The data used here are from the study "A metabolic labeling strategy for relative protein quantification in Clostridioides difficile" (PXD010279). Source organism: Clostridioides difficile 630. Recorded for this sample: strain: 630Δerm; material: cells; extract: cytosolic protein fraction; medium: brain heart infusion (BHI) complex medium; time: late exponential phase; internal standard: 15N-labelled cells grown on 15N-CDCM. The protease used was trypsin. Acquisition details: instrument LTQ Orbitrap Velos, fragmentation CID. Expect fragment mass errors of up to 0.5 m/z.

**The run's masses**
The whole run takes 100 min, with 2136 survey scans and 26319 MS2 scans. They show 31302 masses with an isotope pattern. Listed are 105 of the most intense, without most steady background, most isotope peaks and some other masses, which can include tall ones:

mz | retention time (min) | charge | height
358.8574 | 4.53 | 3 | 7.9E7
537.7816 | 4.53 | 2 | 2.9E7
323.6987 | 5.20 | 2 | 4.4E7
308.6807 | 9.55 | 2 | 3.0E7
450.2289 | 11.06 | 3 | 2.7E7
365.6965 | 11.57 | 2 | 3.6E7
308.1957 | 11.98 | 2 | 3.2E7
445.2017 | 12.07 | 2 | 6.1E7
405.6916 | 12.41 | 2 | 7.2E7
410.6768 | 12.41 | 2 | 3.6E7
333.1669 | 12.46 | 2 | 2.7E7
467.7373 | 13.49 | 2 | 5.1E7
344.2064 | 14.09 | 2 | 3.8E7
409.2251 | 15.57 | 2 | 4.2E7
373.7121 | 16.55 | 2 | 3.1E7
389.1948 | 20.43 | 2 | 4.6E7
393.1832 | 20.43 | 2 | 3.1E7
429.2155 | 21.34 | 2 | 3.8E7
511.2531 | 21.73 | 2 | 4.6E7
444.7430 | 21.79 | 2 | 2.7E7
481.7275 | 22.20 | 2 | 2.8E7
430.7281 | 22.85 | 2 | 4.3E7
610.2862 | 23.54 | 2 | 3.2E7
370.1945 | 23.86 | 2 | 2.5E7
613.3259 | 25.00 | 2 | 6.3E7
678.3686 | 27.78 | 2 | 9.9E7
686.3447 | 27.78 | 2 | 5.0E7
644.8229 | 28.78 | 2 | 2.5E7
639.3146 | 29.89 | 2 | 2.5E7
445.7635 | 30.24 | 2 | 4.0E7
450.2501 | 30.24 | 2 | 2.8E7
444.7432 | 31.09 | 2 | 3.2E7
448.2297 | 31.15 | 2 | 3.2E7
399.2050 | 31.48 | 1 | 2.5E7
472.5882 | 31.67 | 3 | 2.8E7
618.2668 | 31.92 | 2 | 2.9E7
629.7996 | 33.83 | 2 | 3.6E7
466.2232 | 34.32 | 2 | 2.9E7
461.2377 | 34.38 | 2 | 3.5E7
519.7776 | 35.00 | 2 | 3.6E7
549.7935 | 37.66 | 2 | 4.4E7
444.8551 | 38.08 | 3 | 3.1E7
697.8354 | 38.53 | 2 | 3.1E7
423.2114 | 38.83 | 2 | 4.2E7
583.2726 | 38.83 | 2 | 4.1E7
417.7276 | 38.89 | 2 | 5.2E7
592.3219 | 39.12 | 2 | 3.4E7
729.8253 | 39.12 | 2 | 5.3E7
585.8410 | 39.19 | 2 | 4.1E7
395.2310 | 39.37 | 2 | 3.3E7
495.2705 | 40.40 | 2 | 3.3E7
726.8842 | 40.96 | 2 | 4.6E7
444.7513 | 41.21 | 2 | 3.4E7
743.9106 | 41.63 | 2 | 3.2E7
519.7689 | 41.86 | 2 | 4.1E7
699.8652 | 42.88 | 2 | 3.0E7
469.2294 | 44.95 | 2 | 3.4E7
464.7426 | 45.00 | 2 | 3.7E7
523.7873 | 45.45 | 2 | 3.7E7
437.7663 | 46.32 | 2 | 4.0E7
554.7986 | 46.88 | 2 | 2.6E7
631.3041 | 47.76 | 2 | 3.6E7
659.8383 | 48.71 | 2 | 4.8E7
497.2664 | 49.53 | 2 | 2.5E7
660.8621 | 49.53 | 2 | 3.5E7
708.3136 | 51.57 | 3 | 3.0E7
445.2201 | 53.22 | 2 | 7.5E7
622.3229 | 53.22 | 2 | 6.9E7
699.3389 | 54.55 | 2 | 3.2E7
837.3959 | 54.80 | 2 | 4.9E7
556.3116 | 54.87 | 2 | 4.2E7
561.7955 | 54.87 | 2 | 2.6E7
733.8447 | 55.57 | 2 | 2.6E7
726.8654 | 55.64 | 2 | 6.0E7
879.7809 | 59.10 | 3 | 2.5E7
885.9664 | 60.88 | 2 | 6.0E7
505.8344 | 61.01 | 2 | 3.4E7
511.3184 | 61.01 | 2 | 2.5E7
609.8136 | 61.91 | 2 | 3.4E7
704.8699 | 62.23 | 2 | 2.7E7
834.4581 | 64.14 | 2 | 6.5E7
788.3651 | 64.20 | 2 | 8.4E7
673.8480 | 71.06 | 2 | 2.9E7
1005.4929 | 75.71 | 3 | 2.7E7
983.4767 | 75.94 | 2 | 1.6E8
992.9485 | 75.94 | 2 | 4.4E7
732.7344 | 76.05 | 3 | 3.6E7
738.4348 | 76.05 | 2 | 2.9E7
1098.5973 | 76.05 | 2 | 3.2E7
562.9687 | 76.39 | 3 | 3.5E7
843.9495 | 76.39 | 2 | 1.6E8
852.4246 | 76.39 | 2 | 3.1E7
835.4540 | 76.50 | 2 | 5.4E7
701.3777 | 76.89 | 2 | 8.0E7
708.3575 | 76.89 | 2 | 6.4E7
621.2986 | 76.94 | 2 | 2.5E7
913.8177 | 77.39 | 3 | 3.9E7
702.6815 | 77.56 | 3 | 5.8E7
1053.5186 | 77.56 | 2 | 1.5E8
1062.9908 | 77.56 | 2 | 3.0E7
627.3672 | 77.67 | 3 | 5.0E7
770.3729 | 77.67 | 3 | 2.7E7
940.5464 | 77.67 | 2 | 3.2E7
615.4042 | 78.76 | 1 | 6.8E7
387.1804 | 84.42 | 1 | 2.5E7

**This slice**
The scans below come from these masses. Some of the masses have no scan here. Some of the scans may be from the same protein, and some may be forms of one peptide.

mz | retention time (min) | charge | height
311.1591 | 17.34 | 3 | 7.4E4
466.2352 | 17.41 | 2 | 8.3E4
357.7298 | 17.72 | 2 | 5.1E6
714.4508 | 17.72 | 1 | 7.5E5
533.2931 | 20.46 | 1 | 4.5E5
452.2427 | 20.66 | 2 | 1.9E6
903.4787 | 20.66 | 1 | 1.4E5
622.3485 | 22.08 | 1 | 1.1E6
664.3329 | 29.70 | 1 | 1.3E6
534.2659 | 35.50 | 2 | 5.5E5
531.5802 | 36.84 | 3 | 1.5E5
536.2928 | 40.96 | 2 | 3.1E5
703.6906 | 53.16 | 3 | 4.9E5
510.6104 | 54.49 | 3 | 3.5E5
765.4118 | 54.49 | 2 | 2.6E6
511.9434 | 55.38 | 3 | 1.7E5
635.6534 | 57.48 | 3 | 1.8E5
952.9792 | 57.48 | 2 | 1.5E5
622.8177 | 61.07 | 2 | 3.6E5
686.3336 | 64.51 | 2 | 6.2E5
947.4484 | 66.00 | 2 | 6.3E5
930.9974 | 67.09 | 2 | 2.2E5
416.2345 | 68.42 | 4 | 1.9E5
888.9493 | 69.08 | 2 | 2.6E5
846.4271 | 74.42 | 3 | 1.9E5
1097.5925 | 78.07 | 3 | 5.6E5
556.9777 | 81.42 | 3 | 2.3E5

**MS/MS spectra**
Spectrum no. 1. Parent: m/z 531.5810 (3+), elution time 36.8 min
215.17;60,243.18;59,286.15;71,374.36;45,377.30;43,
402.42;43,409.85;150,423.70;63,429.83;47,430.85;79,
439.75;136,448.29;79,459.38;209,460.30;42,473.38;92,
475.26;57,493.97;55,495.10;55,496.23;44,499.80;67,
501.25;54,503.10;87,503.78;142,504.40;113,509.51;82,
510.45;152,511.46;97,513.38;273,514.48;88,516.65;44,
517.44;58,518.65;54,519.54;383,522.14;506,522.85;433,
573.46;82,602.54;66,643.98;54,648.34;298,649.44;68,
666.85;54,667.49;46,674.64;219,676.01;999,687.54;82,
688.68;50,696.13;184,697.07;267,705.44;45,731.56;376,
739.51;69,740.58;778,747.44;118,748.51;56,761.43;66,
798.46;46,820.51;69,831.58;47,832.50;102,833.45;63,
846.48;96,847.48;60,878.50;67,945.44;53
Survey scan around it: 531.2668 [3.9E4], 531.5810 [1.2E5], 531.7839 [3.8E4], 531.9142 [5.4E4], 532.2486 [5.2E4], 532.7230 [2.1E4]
Peak annotations: 377.30 -> y3 +TEK | 448.29 -> y4 +A | 519.54 -> y5 +A | 648.34 -> y6 +E | 747.44 -> y7 +V | 374.36 -> y7²⁺ | 602.54 -> y11²⁺ | 676.01 -> y12²⁺ +M(+15.99) | 740.58 -> y13²⁺ +E | 243.18 -> b2 +IE | 846.48 -> b7 | 423.70 -> b7²⁺ | 945.44 -> b8 +V | 473.38 -> b8²⁺ | 573.46 -> b10²⁺ +EA | 731.56 -> y13-H2O²⁺ | 215.17 -> a2 | 649.44 -> y6+i | 748.51 -> y7+i | 847.48 -> b7+i
Likeliest peptide: IEM(+15.99)DHGFVEAATEK, firm, 99%

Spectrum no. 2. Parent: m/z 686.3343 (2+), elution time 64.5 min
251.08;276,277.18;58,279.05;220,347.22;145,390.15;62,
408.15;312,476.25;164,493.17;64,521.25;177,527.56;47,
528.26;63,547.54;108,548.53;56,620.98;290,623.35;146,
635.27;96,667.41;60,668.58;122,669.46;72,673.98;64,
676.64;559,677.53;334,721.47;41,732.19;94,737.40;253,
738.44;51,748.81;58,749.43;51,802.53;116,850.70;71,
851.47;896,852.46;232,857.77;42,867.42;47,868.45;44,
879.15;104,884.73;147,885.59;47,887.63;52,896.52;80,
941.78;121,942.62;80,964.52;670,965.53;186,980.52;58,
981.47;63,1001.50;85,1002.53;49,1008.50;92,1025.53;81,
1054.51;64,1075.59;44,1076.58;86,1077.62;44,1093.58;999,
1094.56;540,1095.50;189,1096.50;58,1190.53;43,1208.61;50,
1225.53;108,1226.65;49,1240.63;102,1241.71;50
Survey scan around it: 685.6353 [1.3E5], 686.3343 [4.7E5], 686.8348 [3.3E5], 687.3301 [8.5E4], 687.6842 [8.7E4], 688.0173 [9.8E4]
Peak annotations: 347.22 -> y3 +SIK | 476.25 -> y4 +E | 623.35 -> y5 +F | 737.40 -> y6 +N | 851.47 -> y7 +N | 964.52 -> y8 +L | 1093.58 -> y9 +E | 547.54 -> y9²⁺ | 1240.63 -> y10 +F | 620.98 -> y10²⁺ | 279.05 -> b2 +MF | 408.15 -> b3 +E | 521.25 -> b4 +L | 635.27 -> b5 +N | 749.43 -> b6 +N | 896.52 -> b7 +F | 1025.53 -> b8 +E | 1225.53 -> b10 +SI | 1075.59 -> y9-H2O | 1076.58 -> y9-NH3 | 390.15 -> b3-H2O | 1008.50 -> b8-NH3 | 1208.61 -> b10-NH3 | 251.08 -> a2 | 493.17 -> a4 | 738.44 -> y6+i | 852.46 -> y7+i | 965.53 -> y8+i | 1077.62 -> y9-NH3+i | 1094.56 -> y9+i | 1226.65 -> b10+i | 1241.71 -> y10+i
Likeliest peptide: MFELNNFESIK, firm, 99%

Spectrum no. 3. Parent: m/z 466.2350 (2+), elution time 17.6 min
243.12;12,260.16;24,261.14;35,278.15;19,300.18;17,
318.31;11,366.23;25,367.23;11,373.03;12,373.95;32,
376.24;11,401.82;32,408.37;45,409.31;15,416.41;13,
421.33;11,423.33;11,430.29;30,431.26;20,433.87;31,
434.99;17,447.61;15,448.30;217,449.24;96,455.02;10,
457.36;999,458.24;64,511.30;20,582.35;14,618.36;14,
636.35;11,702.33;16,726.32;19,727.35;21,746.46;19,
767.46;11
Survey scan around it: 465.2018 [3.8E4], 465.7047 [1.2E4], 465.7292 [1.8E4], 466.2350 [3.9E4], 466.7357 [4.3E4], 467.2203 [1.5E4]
Peak annotations: 260.16 -> y2 +IK | 511.30 -> y4 +HN | 401.82 -> y7²⁺ +GYA | 727.35 -> y6-H2O | 457.36 -> p-H2O²⁺
Likeliest peptide: EGYAHNIK, firm, 99%

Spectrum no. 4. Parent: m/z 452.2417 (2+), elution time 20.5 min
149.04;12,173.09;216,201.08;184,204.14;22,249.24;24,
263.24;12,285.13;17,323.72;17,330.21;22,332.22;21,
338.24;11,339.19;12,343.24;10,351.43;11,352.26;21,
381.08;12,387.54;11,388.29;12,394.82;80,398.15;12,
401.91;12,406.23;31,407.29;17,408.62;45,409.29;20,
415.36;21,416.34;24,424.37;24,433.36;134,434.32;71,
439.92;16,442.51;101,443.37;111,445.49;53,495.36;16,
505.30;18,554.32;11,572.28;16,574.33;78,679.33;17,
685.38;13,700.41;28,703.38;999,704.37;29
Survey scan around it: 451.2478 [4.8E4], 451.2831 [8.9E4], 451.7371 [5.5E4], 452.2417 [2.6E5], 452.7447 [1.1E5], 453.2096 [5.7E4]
Peak annotations: 204.14 -> y2 +GK | 332.22 -> y3 +Q | 574.33 -> y5 +EL | 703.38 -> y6 +E | 352.26 -> y6²⁺ | 201.08 -> b2 +TV | 330.21 -> b3 +E | 700.41 -> b6 +ELQ | 173.09 -> a2 | 443.37 -> p-H2O²⁺ | 704.37 -> y6+i
Likeliest peptide: TVEELQGK, firm, 99%

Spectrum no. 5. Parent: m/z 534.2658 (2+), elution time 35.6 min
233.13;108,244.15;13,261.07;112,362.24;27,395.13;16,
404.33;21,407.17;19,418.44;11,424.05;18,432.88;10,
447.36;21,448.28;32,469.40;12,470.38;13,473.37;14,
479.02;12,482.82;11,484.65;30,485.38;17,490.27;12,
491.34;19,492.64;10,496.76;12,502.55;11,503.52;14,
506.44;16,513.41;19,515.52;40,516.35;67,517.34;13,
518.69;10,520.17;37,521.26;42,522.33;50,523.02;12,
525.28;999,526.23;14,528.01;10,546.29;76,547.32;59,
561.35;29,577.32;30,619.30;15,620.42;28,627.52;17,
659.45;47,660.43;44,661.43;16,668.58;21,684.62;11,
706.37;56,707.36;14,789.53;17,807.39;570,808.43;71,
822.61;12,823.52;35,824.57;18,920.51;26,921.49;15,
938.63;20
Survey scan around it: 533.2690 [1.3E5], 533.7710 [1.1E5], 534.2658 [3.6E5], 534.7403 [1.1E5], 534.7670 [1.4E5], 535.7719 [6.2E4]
Peak annotations: 448.28 -> y4 | 577.32 -> y5 +E | 706.37 -> y6 +E | 807.39 -> y7 +T | 404.33 -> y7²⁺ | 920.51 -> y8 +L | 261.07 -> b2 +FL | 362.24 -> b3 +T | 620.42 -> b5 +EE | 233.13 -> a2 | 525.28 -> p-H2O²⁺ | 808.43 -> y7+i
Likeliest peptide: FLTEESVDK, firm, 99%

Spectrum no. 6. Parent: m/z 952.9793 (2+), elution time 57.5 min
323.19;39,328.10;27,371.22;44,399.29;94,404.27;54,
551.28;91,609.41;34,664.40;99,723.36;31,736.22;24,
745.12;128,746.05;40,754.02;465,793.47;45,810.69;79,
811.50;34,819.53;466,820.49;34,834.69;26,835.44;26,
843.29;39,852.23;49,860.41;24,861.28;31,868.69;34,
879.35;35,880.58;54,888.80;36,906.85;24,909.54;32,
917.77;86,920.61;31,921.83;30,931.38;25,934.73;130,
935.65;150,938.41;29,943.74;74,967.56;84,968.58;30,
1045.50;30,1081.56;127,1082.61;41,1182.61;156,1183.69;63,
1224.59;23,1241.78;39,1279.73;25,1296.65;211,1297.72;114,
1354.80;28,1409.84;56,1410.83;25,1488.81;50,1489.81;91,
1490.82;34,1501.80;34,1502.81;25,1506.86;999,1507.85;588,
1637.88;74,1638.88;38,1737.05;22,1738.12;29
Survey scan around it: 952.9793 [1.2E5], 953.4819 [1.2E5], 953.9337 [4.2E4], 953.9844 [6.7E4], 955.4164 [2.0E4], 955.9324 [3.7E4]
Peak annotations: 404.27 -> y3 +TQR | 551.28 -> y4 +F | 664.40 -> y5 +L | 793.47 -> y6 +E | 880.58 -> y7 +S | 967.56 -> y8 +S | 1081.56 -> y9 +N | 1182.61 -> y10 +T | 1296.65 -> y11 +N | 1409.84 -> y12 +I | 1506.86 -> y13 +P | 754.02 -> y13²⁺ | 1637.88 -> y14 +M | 819.53 -> y14²⁺ | 1737.05 -> y15 +V | 917.77 -> y16²⁺ +P | 399.29 -> b4 | 609.41 -> b6 +PI | 723.36 -> b7 +N | 938.41 -> b9 +TN | 1241.78 -> b12 +SSE | 1354.80 -> b13 +L | 1501.80 -> b14 +F | 1279.73 -> y11-NH3 | 1488.81 -> y13-H2O | 1489.81 -> y13-NH3 | 745.12 -> y13-H2O²⁺ | 920.61 -> b9-H2O | 1224.59 -> b12-NH3 | 371.22 -> a4 | 968.58 -> y8+i | 1082.61 -> y9+i | 1183.69 -> y10+i | 1297.72 -> y11+i | 1410.83 -> y12+i | 1490.82 -> y13-NH3+i | 1502.81 -> b14+i | 1507.85 -> y13+i | 1638.88 -> y14+i | 1738.12 -> y15+i
Likeliest peptide: APVMPINTNSSELFTQR, firm, 99%

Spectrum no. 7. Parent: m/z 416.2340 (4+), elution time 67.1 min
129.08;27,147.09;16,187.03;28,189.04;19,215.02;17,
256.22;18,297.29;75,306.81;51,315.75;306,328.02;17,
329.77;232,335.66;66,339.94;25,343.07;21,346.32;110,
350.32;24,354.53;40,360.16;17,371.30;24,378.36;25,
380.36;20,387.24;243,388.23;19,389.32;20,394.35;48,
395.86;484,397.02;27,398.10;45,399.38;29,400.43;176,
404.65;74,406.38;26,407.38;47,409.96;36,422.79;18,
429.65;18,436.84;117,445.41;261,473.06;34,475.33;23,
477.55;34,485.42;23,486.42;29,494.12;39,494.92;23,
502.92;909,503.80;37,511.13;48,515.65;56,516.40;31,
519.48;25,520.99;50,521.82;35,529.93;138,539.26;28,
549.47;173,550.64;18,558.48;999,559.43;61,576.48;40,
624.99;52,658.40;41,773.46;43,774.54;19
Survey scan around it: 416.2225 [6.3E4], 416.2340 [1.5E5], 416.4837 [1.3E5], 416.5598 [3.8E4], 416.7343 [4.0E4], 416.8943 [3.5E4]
Peak annotations: 475.33 -> y4 | 346.32 -> y6²⁺ +SE | 395.86 -> y7²⁺ +V | 445.41 -> y8²⁺ +V | 502.92 -> y9²⁺ +D | 576.48 -> y10²⁺ +F | 624.99 -> y11²⁺ +P | 658.40 -> b6 | 436.84 -> b8²⁺ +DV | 486.42 -> b9²⁺ +V | 529.93 -> b10²⁺ +S | 329.77 -> b6²⁺ or y9-H2O³⁺
Likeliest peptide: VKGEPFDVVSETVKK, firm, 99%

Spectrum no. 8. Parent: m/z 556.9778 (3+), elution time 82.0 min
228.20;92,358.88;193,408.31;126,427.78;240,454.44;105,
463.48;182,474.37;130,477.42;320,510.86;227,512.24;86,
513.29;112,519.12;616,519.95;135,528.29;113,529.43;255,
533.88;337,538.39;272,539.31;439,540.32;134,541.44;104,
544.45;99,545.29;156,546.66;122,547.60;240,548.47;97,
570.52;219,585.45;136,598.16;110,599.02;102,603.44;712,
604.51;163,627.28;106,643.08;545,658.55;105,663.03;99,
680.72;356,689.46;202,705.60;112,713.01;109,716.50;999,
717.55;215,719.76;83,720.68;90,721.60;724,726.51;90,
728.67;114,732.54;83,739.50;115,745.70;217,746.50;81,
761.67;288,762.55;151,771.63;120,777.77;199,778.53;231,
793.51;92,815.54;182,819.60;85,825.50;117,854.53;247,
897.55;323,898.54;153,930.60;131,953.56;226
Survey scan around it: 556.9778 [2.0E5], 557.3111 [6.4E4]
Peak annotations: 474.37 -> y4 | 603.44 -> y5 +E | 716.50 -> y6 +L | 815.54 -> y7 +V | 408.31 -> y7²⁺ | 930.60 -> y8 +D | 721.60 -> y12²⁺ | 228.20 -> b2 +VK | 739.50 -> b6 | 854.53 -> b7 +D | 427.78 -> b7²⁺ | 953.56 -> b8 +V | 477.42 -> b8²⁺ | 533.88 -> b9²⁺ +L | 705.60 -> b12²⁺ +EDV | 604.51 -> y5+i | 717.55 -> y6+i
Likeliest peptide: VKPEVWDVLEDVIK, firm, 99%

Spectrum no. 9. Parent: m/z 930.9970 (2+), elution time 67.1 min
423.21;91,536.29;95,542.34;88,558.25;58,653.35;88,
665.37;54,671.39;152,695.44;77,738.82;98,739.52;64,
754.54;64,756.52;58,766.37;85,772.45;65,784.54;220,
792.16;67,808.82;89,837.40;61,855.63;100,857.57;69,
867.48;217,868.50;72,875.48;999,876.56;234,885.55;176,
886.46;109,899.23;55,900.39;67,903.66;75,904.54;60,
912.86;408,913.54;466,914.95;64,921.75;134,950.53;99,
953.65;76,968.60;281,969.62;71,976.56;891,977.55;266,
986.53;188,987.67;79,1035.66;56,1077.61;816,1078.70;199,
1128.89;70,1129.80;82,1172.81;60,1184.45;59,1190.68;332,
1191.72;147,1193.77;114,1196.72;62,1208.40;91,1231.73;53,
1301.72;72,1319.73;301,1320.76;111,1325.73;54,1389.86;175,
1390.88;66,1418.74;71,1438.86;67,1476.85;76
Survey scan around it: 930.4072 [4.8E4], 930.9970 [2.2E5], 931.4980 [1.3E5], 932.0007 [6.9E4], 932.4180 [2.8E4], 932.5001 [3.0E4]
Peak annotations: 423.21 -> y3 +M(+15.99)EK | 536.29 -> y4 +I | 665.37 -> y5 +E | 875.48 -> y7 +PL | 976.56 -> y8 +T | 1077.61 -> y9 +T | 1190.68 -> y10 +L | 1319.73 -> y11 +E | 1418.74 -> y12 +V | 542.34 -> b5 | 671.39 -> b6 +E | 784.54 -> b7 +L | 885.55 -> b8 +T | 986.53 -> b9 +T | 1196.72 -> b11 +PL | 1325.73 -> b12 +E | 1438.86 -> b13 +I | 1172.81 -> y10-H2O | 1301.72 -> y11-H2O | 653.35 -> b6-H2O | 867.48 -> b8-H2O | 968.60 -> b9-H2O | 756.52 -> a7 | 868.50 -> b8-H2O+i | 876.56 -> y7+i | 886.46 -> b8+i | 969.62 -> b9-H2O+i | 977.55 -> y8+i | 987.67 -> b9+i | 1078.70 -> y9+i | 1191.72 -> y10+i | 1320.76 -> y11+i
Likeliest peptide: LLSEVELTTPLEIM(+15.99)EK, firm, 99%

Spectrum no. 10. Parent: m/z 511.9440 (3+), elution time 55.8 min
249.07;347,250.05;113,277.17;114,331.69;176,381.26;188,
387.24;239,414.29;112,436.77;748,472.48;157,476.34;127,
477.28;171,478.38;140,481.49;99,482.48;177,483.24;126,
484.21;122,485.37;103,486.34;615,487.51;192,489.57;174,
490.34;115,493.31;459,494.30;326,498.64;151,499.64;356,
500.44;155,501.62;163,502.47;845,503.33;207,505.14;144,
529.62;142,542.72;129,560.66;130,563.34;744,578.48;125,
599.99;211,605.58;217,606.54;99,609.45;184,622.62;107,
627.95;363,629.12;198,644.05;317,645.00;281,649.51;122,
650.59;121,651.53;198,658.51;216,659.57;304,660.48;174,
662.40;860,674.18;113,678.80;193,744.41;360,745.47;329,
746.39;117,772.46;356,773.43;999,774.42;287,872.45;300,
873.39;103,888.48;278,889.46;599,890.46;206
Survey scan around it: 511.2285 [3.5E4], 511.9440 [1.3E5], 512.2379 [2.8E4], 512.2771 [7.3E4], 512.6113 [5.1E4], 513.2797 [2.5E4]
Against scan 7, this peptide measures about 128.10 Da lighter. Recurring here: that scan's b8²⁺ and b9²⁺. Shifted by that mass, divided by the ion's charge: scan 7's y8²⁺ to 381.26 (y7²⁺ here).
Peak annotations: 476.34 -> y4 | 563.34 -> y5 +S | 662.40 -> y6 +V | 381.26 -> y7²⁺ +V | 414.29 -> b4 | 773.43 -> b7 +PFD | 387.24 -> b7²⁺ | 872.45 -> b8 +V | 436.77 -> b8²⁺ | 486.34 -> b9²⁺ +V | 493.31 -> b5-H2O | 774.42 -> b7+i | 873.39 -> b8+i
Likeliest peptide: VKGEPFDVVSETVK, firm, 99%

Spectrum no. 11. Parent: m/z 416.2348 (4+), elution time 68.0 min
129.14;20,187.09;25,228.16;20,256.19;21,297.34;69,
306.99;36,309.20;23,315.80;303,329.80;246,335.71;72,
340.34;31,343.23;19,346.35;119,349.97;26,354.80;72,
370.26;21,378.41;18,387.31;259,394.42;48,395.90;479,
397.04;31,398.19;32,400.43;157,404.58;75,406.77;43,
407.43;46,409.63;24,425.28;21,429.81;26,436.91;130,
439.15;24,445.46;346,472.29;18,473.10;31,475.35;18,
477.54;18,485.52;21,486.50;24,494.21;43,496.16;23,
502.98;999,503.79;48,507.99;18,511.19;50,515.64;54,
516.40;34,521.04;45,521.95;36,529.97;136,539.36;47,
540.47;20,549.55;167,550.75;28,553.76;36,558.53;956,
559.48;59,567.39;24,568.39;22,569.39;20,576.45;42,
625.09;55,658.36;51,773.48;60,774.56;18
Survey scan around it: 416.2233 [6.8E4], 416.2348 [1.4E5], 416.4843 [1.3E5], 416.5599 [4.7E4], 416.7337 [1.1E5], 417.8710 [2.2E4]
Same precursor as scan 7. Recurring here: scan 7's b8²⁺, b10²⁺, y6²⁺, y7²⁺, y8²⁺, y9²⁺, y10²⁺ and y11²⁺.
Peak annotations: 346.35 -> y6²⁺ | 395.90 -> y7²⁺ +V | 445.46 -> y8²⁺ +V | 502.98 -> y9²⁺ +D | 576.45 -> y10²⁺ +F | 625.09 -> y11²⁺ +P | 511.19 -> b5 | 658.36 -> b6 +F | 387.31 -> b7²⁺ +D | 436.91 -> b8²⁺ +V | 529.97 -> b10²⁺ +VS | 329.80 -> b6²⁺ or y9-H2O³⁺
Likeliest peptide: VKGEPFDVVSETVKK, firm, 99%

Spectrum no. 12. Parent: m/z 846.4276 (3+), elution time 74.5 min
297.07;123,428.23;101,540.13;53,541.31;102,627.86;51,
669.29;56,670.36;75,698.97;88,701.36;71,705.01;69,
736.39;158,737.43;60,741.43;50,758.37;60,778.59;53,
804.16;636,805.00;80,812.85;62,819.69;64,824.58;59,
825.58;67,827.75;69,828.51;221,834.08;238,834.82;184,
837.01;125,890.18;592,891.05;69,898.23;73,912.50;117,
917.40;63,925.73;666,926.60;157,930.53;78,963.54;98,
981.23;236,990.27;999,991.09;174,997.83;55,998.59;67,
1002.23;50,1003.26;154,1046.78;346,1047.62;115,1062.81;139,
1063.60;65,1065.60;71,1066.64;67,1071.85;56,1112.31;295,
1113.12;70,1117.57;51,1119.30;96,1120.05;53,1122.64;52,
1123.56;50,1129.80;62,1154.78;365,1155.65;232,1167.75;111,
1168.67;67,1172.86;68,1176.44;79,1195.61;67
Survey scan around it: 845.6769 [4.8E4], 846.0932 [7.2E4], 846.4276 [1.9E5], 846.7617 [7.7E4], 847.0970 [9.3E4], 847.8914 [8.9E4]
Peak annotations: 736.39 -> y6 | 963.54 -> y8 +IN | 1167.75 -> y10 +GF | 698.97 -> y12²⁺ +TQ | 804.16 -> y14²⁺ +PL | 890.18 -> y16²⁺ +GD | 925.73 -> y17²⁺ +A | 990.27 -> y18²⁺ +E | 1046.78 -> y19²⁺ +L | 1112.31 -> y20²⁺ +M | 758.37 -> b7 | 930.53 -> b9 +GD | 981.23 -> y18-H2O²⁺ | 297.07 -> b3-NH3 | 428.23 -> b4-NH3 | 541.31 -> b5-NH3 | 669.29 -> b6-H2O | 670.36 -> b6-NH3 | 912.50 -> b9-H2O | 834.82 -> b16-H2O²⁺ | 737.43 -> y6+i | 1168.67 -> y10+i
Likeliest peptide: QGQMLEAGDPLTQGFINPHDIVR isolated at M+1, firm, 99%

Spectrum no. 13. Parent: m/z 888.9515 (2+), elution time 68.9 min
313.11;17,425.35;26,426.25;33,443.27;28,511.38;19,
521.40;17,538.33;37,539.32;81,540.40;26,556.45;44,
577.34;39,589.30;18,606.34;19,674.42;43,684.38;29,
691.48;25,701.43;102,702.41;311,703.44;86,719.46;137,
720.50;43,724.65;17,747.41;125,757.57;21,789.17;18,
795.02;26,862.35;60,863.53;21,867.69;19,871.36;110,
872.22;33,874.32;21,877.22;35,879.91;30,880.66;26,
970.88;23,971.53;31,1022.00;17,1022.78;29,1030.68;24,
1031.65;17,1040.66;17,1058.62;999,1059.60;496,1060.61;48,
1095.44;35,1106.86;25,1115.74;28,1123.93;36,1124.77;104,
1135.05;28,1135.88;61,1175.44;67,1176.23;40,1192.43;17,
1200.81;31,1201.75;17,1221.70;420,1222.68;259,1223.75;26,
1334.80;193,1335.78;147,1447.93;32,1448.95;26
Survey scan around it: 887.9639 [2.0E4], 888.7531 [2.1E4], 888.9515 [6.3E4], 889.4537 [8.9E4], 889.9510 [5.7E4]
Peak annotations: 577.34 -> y4 | 747.41 -> y6 +GI | 862.35 -> y7 +D | 1058.62 -> y9 +PV | 1221.70 -> y10 +Y | 1334.80 -> y11 +L | 1447.93 -> y12 +I | 443.27 -> b5 | 556.45 -> b6 +L | 719.46 -> b7 +Y | 1030.68 -> b10 +PVD | 1200.81 -> b12 +GI | 425.35 -> b5-H2O | 426.25 -> b5-NH3 | 538.33 -> b6-H2O | 539.32 -> b6-NH3 | 701.43 -> b7-H2O | 702.41 -> b7-NH3 | 691.48 -> a7 | 540.40 -> b6-NH3+i | 703.44 -> b7-NH3+i | 720.50 -> b7+i | 863.53 -> y7+i | 1031.65 -> b10+i | 1059.60 -> y9+i | 1201.75 -> b12+i | 1222.68 -> y10+i | 1335.78 -> y11+i | 1448.95 -> y12+i
Likeliest peptide: GNSAILYPVDGIWSER, good, 90%

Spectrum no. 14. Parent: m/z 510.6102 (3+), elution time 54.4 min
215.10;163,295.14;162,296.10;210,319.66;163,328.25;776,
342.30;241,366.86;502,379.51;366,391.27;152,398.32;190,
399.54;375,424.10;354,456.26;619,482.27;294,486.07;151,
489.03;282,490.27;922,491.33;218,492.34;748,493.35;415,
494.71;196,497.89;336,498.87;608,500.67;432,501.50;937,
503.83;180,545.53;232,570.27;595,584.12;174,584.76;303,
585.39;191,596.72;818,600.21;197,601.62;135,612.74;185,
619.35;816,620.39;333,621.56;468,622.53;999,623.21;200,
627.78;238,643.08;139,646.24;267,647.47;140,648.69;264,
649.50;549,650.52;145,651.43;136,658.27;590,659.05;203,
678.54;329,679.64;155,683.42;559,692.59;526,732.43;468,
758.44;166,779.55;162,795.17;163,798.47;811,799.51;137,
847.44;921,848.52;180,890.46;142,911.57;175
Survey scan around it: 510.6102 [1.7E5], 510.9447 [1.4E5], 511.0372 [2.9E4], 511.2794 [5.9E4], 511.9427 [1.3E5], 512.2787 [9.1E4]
Peak annotations: 490.27 -> y4 | 619.35 -> y5 +E | 732.43 -> y6 +L | 366.86 -> y6²⁺ | 847.44 -> y7 +D | 424.10 -> y7²⁺ | 658.27 -> y11²⁺ | 215.10 -> b2 +TL | 328.25 -> b3 +L | 570.27 -> b5 +QN | 683.42 -> b6 +I | 342.30 -> b6²⁺ | 798.47 -> b7 +D | 911.57 -> b8 +L | 584.76 -> b10²⁺ +EQ | 692.59 -> b12²⁺ +QS | 456.26 -> b4 or b8²⁺ | 491.33 -> y4+i | 620.39 -> y5+i | 799.51 -> b7+i | 848.52 -> y7+i
Likeliest peptide: TLLQNIDLEQQSK, firm, 99%

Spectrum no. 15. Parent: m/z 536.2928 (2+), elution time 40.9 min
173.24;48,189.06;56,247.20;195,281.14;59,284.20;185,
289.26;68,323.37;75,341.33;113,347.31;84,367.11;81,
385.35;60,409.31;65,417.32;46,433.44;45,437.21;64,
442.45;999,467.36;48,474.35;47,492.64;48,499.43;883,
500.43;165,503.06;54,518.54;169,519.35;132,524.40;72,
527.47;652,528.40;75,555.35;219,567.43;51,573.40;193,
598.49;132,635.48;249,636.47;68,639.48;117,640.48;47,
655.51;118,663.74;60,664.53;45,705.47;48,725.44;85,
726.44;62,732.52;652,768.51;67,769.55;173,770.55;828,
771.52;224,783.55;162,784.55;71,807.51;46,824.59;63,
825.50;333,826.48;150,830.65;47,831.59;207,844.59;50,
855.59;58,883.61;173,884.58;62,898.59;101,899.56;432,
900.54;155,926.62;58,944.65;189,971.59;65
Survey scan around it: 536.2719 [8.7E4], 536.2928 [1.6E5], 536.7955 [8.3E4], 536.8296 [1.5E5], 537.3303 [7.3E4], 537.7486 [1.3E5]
Peak annotations: 499.43 -> y4 | 598.49 -> y5 +V | 655.51 -> y6 +G | 770.55 -> y7 +N(+0.98) | 883.61 -> y8 +L | 442.45 -> y8²⁺ | 189.06 -> b2 +ST | 417.32 -> b4 +LN(+0.98) | 474.35 -> b5 +G | 573.40 -> b6 +V | 385.35 -> y3-NH3 | 284.20 -> b3-H2O | 555.35 -> b6-H2O | 527.47 -> p-H2O²⁺ | 500.43 -> y4+i | 771.52 -> y7+i | 884.58 -> y8+i
Likeliest peptide: STLN(+0.98)GVPNLR, firm, 99%

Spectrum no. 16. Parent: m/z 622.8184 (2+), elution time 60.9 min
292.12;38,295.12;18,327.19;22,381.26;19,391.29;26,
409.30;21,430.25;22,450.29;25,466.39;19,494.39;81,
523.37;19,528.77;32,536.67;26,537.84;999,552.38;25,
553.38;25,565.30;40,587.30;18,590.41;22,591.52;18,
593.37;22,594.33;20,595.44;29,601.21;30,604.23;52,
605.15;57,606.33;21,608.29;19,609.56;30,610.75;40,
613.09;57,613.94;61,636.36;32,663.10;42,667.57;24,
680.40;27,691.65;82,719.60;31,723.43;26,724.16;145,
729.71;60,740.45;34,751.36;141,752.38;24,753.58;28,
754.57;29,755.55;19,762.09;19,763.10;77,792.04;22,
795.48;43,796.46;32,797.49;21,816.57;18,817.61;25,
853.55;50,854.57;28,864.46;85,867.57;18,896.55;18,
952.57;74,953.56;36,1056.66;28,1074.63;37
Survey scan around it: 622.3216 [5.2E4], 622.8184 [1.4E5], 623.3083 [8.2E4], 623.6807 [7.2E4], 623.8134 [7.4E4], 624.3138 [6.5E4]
Peak annotations: 450.29 -> y4 | 565.30 -> y5 +D | 636.36 -> y6 +A | 751.36 -> y7 +D | 864.46 -> y8 +L | 1074.63 -> y10 +PI | 537.84 -> y10²⁺ | 381.26 -> b4 | 494.39 -> b5 +L | 609.56 -> b6 +D | 680.40 -> b7 +A | 795.48 -> b8 +D | 1056.66 -> y10-H2O | 752.38 -> y7+i
Likeliest peptide: GLPILDADSMGR, firm, 99%

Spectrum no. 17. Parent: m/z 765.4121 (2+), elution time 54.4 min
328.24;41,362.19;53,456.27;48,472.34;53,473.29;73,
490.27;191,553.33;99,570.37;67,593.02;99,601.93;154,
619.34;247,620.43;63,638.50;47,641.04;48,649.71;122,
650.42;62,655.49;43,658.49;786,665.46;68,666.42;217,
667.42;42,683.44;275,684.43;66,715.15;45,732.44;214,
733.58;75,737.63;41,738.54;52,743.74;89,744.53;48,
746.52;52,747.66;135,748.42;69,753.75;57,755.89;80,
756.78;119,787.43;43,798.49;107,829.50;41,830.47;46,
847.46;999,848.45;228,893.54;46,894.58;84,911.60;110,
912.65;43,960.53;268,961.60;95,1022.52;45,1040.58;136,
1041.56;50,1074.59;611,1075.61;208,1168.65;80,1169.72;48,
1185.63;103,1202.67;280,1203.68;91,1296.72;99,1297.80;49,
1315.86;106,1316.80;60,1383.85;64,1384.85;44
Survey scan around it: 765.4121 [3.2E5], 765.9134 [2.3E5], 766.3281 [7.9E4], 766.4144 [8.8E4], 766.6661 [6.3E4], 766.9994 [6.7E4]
Same neutral mass as scan 14, at another charge and at about the same time. Recurring here: that scan's b6, b7, b8, y4, y5, y6, y7 and y11²⁺.
Peak annotations: 362.19 -> y3 +QSK | 490.27 -> y4 +Q | 619.34 -> y5 +E | 732.44 -> y6 +L | 847.46 -> y7 +D | 960.53 -> y8 +I | 1074.59 -> y9 +N | 1202.67 -> y10 +Q | 601.93 -> y10²⁺ | 1315.86 -> y11 +L | 658.49 -> y11²⁺ | 715.15 -> y12²⁺ +L | 328.24 -> b3 +TLL | 456.27 -> b4 +Q | 570.37 -> b5 +N | 683.44 -> b6 +I | 798.49 -> b7 +D | 911.60 -> b8 +L | 1040.58 -> b9 +E | 1168.65 -> b10 +Q | 1296.72 -> b11 +Q | 1383.85 -> b12 +S | 472.34 -> y4-H2O | 473.29 -> y4-NH3 | 829.50 -> y7-H2O | 830.47 -> y7-NH3 | 1185.63 -> y10-NH3 | 593.02 -> y10-H2O²⁺ | 553.33 -> b5-NH3 | 665.46 -> b6-H2O | 666.42 -> b6-NH3 | 893.54 -> b8-H2O | 894.58 -> b8-NH3 | 1022.52 -> b9-H2O | 655.49 -> a6 | 756.78 -> p-H2O²⁺ | 620.43 -> y5+i | 667.42 -> b6-NH3+i | 684.43 -> b6+i | 733.58 -> y6+i | 848.45 -> y7+i | 912.65 -> b8+i | 961.60 -> y8+i | 1041.56 -> b9+i | 1075.61 -> y9+i | 1169.72 -> b10+i | 1203.68 -> y10+i | 1316.80 -> y11+i | 1384.85 -> b12+i
Likeliest peptide: TLLQNIDLEQQSK, firm, 99%

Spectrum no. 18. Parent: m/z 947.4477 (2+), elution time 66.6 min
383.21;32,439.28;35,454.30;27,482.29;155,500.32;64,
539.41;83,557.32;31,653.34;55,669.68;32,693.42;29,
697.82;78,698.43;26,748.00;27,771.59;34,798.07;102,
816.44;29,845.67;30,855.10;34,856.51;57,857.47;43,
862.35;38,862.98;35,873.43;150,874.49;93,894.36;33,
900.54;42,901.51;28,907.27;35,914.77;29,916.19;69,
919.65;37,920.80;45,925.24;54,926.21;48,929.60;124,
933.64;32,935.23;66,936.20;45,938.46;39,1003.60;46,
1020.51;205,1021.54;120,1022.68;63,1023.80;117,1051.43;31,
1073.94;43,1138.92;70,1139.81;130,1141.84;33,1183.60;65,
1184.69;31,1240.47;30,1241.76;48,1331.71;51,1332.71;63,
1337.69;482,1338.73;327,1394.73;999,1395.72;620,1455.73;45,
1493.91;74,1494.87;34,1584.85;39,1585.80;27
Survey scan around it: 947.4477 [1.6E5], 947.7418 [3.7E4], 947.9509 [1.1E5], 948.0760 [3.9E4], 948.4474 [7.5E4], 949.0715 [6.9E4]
Peak annotations: 439.28 -> y3 +EYK | 653.34 -> y5 +DV | 816.44 -> y6 +Y | 873.43 -> y7 +G | 1020.51 -> y8 +F | 1183.60 -> y9 +Y | 1337.69 -> y11 +PG | 1394.73 -> y12 +G | 697.82 -> y12²⁺ | 798.07 -> y14²⁺ +TV | 500.32 -> b5 | 557.32 -> b6 +G | 874.49 -> b9 +PGY | 1241.76 -> b12 +FGY | 1455.73 -> b14 +DV | 1584.85 -> b15 +E | 383.21 -> b4-H2O | 482.29 -> b5-H2O | 539.41 -> b6-H2O | 693.42 -> b8-H2O | 938.46 -> p-H2O²⁺ | 1184.69 -> y9+i | 1338.73 -> y11+i | 1395.72 -> y12+i | 1585.80 -> b15+i
Likeliest peptide: GIETVGPGYFGYDVEYK, firm, 99%

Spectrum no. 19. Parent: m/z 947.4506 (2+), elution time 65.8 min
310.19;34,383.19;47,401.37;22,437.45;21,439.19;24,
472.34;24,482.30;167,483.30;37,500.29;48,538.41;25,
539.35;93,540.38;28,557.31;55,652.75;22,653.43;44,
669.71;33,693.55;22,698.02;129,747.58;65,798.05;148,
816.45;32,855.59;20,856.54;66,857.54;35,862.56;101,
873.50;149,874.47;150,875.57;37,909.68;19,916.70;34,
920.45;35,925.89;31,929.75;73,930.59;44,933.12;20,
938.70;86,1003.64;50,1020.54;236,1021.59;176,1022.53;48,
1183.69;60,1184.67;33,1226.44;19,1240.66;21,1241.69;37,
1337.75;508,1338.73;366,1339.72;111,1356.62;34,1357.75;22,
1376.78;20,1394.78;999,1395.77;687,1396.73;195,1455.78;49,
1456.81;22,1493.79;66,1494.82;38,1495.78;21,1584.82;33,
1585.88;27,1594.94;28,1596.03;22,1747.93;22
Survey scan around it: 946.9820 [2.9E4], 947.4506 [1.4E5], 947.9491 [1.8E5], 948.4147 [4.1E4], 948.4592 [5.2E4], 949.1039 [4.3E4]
Same precursor as scan 18. Shared peaks include that scan's y6, y7, y8, y9, y11, y12, y12²⁺ and y14²⁺.
Peak annotations: 310.19 -> y2 +YK | 439.19 -> y3 +E | 538.41 -> y4 +V | 653.43 -> y5 +D | 816.45 -> y6 +Y | 873.50 -> y7 +G | 1020.54 -> y8 +F | 1183.69 -> y9 +Y | 1240.66 -> y10 +G | 1337.75 -> y11 +P | 1394.78 -> y12 +G | 698.02 -> y12²⁺ | 1493.79 -> y13 +V | 747.58 -> y13²⁺ | 1594.94 -> y14 +T | 798.05 -> y14²⁺ | 862.56 -> y15²⁺ +E | 401.37 -> b4 | 500.29 -> b5 +V | 557.31 -> b6 +G | 874.47 -> b9 +PGY | 1021.59 -> b10 +F | 1241.69 -> b12 +GY | 1356.62 -> b13 +D | 1455.78 -> b14 +V | 1584.82 -> b15 +E | 1747.93 -> b16 +Y | 855.59 -> y7-H2O | 1376.78 -> y12-H2O | 383.19 -> b4-H2O | 482.30 -> b5-H2O | 539.35 -> b6-H2O | 693.55 -> b8-H2O | 472.34 -> a5 | 938.70 -> p-H2O²⁺ | 875.57 -> b9+i | 1022.53 -> b10+i | 1184.67 -> y9+i | 1338.73 -> y11+i | 1357.75 -> b13+i | 1395.77 -> y12+i | 1456.81 -> b14+i | 1494.82 -> y13+i | 1585.88 -> b15+i | 1596.03 -> y14+i
Likeliest peptide: GIETVGPGYFGYDVEYK, firm, 99%

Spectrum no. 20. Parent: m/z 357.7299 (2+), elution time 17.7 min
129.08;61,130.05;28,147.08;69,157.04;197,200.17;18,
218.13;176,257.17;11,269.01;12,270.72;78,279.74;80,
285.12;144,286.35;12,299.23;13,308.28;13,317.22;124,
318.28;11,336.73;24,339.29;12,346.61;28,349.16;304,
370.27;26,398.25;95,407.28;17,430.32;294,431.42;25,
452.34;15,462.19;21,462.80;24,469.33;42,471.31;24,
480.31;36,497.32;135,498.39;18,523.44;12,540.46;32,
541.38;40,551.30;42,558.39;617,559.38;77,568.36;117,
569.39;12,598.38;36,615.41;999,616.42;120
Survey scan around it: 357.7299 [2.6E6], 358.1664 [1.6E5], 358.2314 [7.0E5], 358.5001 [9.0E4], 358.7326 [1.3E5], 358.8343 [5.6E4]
Peak annotations: 147.08 -> y1 +K | 218.13 -> y2 +A | 317.22 -> y3 +V | 430.32 -> y4 +L | 558.39 -> y5 +Q | 279.74 -> y5²⁺ | 615.41 -> y6 +G | 157.04 -> b2 +VG | 285.12 -> b3 +Q | 398.25 -> b4 +L | 497.32 -> b5 +V | 568.36 -> b6 +A | 541.38 -> y5-NH3 | 598.38 -> y6-NH3 | 480.31 -> b5-NH3 | 551.30 -> b6-NH3 | 370.27 -> a4 | 469.33 -> a5 | 349.16 -> p-H2O²⁺ | 431.42 -> y4+i | 498.39 -> b5+i | 559.38 -> y5+i | 569.39 -> b6+i | 616.42 -> y6+i
Likeliest peptide: VGQLVAK, firm, 99%

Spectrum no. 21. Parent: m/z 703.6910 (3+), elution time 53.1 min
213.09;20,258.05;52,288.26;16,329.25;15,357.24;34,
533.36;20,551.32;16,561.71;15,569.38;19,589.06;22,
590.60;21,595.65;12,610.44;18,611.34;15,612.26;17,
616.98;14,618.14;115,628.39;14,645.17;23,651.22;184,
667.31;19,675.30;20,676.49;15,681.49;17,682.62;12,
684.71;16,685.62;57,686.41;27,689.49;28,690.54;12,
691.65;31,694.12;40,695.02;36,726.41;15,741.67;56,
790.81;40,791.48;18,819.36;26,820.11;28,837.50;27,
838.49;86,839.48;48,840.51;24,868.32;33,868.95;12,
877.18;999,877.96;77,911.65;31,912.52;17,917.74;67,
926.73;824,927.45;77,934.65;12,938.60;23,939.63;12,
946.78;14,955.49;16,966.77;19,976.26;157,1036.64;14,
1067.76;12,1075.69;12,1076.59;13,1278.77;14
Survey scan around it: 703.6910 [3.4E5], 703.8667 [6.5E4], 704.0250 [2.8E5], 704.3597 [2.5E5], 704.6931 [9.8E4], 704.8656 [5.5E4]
Peak annotations: 689.49 -> y6 | 741.67 -> y14²⁺ | 790.81 -> y15²⁺ +V | 819.36 -> y16²⁺ +G | 877.18 -> y17²⁺ +N(+0.98) | 926.73 -> y18²⁺ +V | 618.14 -> y18³⁺ | 976.26 -> y19²⁺ +V | 651.22 -> y19³⁺ | 258.05 -> b3 +SAV | 357.24 -> b4 +V | 590.60 -> b12²⁺ | 911.65 -> b19²⁺ | 690.54 -> y6+i
Likeliest peptide: SAVVN(+0.98)GVDELHGAAVNATDLR, good, 95%

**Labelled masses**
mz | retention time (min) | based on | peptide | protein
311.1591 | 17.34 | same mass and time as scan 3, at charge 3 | EGYAHNIK | rpoC
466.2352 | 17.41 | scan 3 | EGYAHNIK | rpoC
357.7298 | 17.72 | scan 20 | VGQLVAK | UPF0210 protein CD630_26260 (Q182V9)
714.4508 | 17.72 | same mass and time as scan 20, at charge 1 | VGQLVAK | UPF0210 protein CD630_26260 (Q182V9)
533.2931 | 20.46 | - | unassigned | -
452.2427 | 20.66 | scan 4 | TVEELQGK | DUF917 domain-containing protein (Q186S6)
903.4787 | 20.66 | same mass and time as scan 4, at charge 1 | TVEELQGK | DUF917 domain-containing protein (Q186S6)
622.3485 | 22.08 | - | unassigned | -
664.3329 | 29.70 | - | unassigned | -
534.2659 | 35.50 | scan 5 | FLTEESVDK | DUF917 domain-containing protein (Q186S6)
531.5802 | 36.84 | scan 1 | IEM(+15.99)DHGFVEAATEK | murA
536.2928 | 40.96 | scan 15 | STLN(+0.98)GVPNLR | murA
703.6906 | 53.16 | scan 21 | SAVVN(+0.98)GVDELHGAAVNATDLR | murA
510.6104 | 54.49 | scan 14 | TLLQNIDLEQQSK | rpoC
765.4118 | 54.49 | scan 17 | TLLQNIDLEQQSK | rpoC
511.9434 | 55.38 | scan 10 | VKGEPFDVVSETVK | UPF0210 protein CD630_26260 (Q182V9)
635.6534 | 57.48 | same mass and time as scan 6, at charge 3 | APVMPINTNSSELFTQR | UPF0210 protein CD630_26260 (Q182V9)
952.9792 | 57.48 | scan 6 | APVMPINTNSSELFTQR | UPF0210 protein CD630_26260 (Q182V9)
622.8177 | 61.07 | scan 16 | GLPILDADSMGR | DUF917 domain-containing protein (Q186S6)
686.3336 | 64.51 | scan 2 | MFELNNFESIK | rpoC
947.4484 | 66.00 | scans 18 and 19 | GIETVGPGYFGYDVEYK | DUF917 domain-containing protein (Q186S6)
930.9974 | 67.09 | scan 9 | LLSEVELTTPLEIM(+15.99)EK | DUF917 domain-containing protein (Q186S6)
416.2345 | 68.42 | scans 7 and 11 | VKGEPFDVVSETVKK | UPF0210 protein CD630_26260 (Q182V9)
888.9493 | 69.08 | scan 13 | GNSAILYPVDGIWSER | DUF917 domain-containing protein (Q186S6)
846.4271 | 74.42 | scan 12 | QGQMLEAGDPLTQGFINPHDIVR isolated at M+1 | rpoC
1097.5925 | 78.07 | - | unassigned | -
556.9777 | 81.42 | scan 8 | VKPEVWDVLEDVIK | rpoC

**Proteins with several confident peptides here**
- Scans 1, 15 and 21: 3 peptides of UDP-N-acetylglucosamine 1-carboxyvinyltransferase (murA, Q18CL1). These scans cover residues 45-54, 143-156 and 356-376 of its 423 residues.
- Scans 2, 3, 8, 12, 14 and 17: 5 peptides of DNA-directed RNA polymerase subunit beta' (rpoC, Q18CF3). These scans cover residues 1-11, 177-189, 377-384, 393-406 and 985-1007 of its 1161 residues.
- Scans 4, 5, 9, 13, 16, 18 and 19: 6 peptides of DUF917 domain-containing protein (CD630_17170, Q186S6). These scans cover residues 3-11, 74-89, 119-130, 157-172 and 335-359 of its 359 residues.
- Scans 6, 7, 10, 11 and 20: 4 peptides of UPF0210 protein CD630_26260 (CD630_26260, Q182V9). These scans cover residues 230-244, 252-258 and 422-438 of its 451 residues.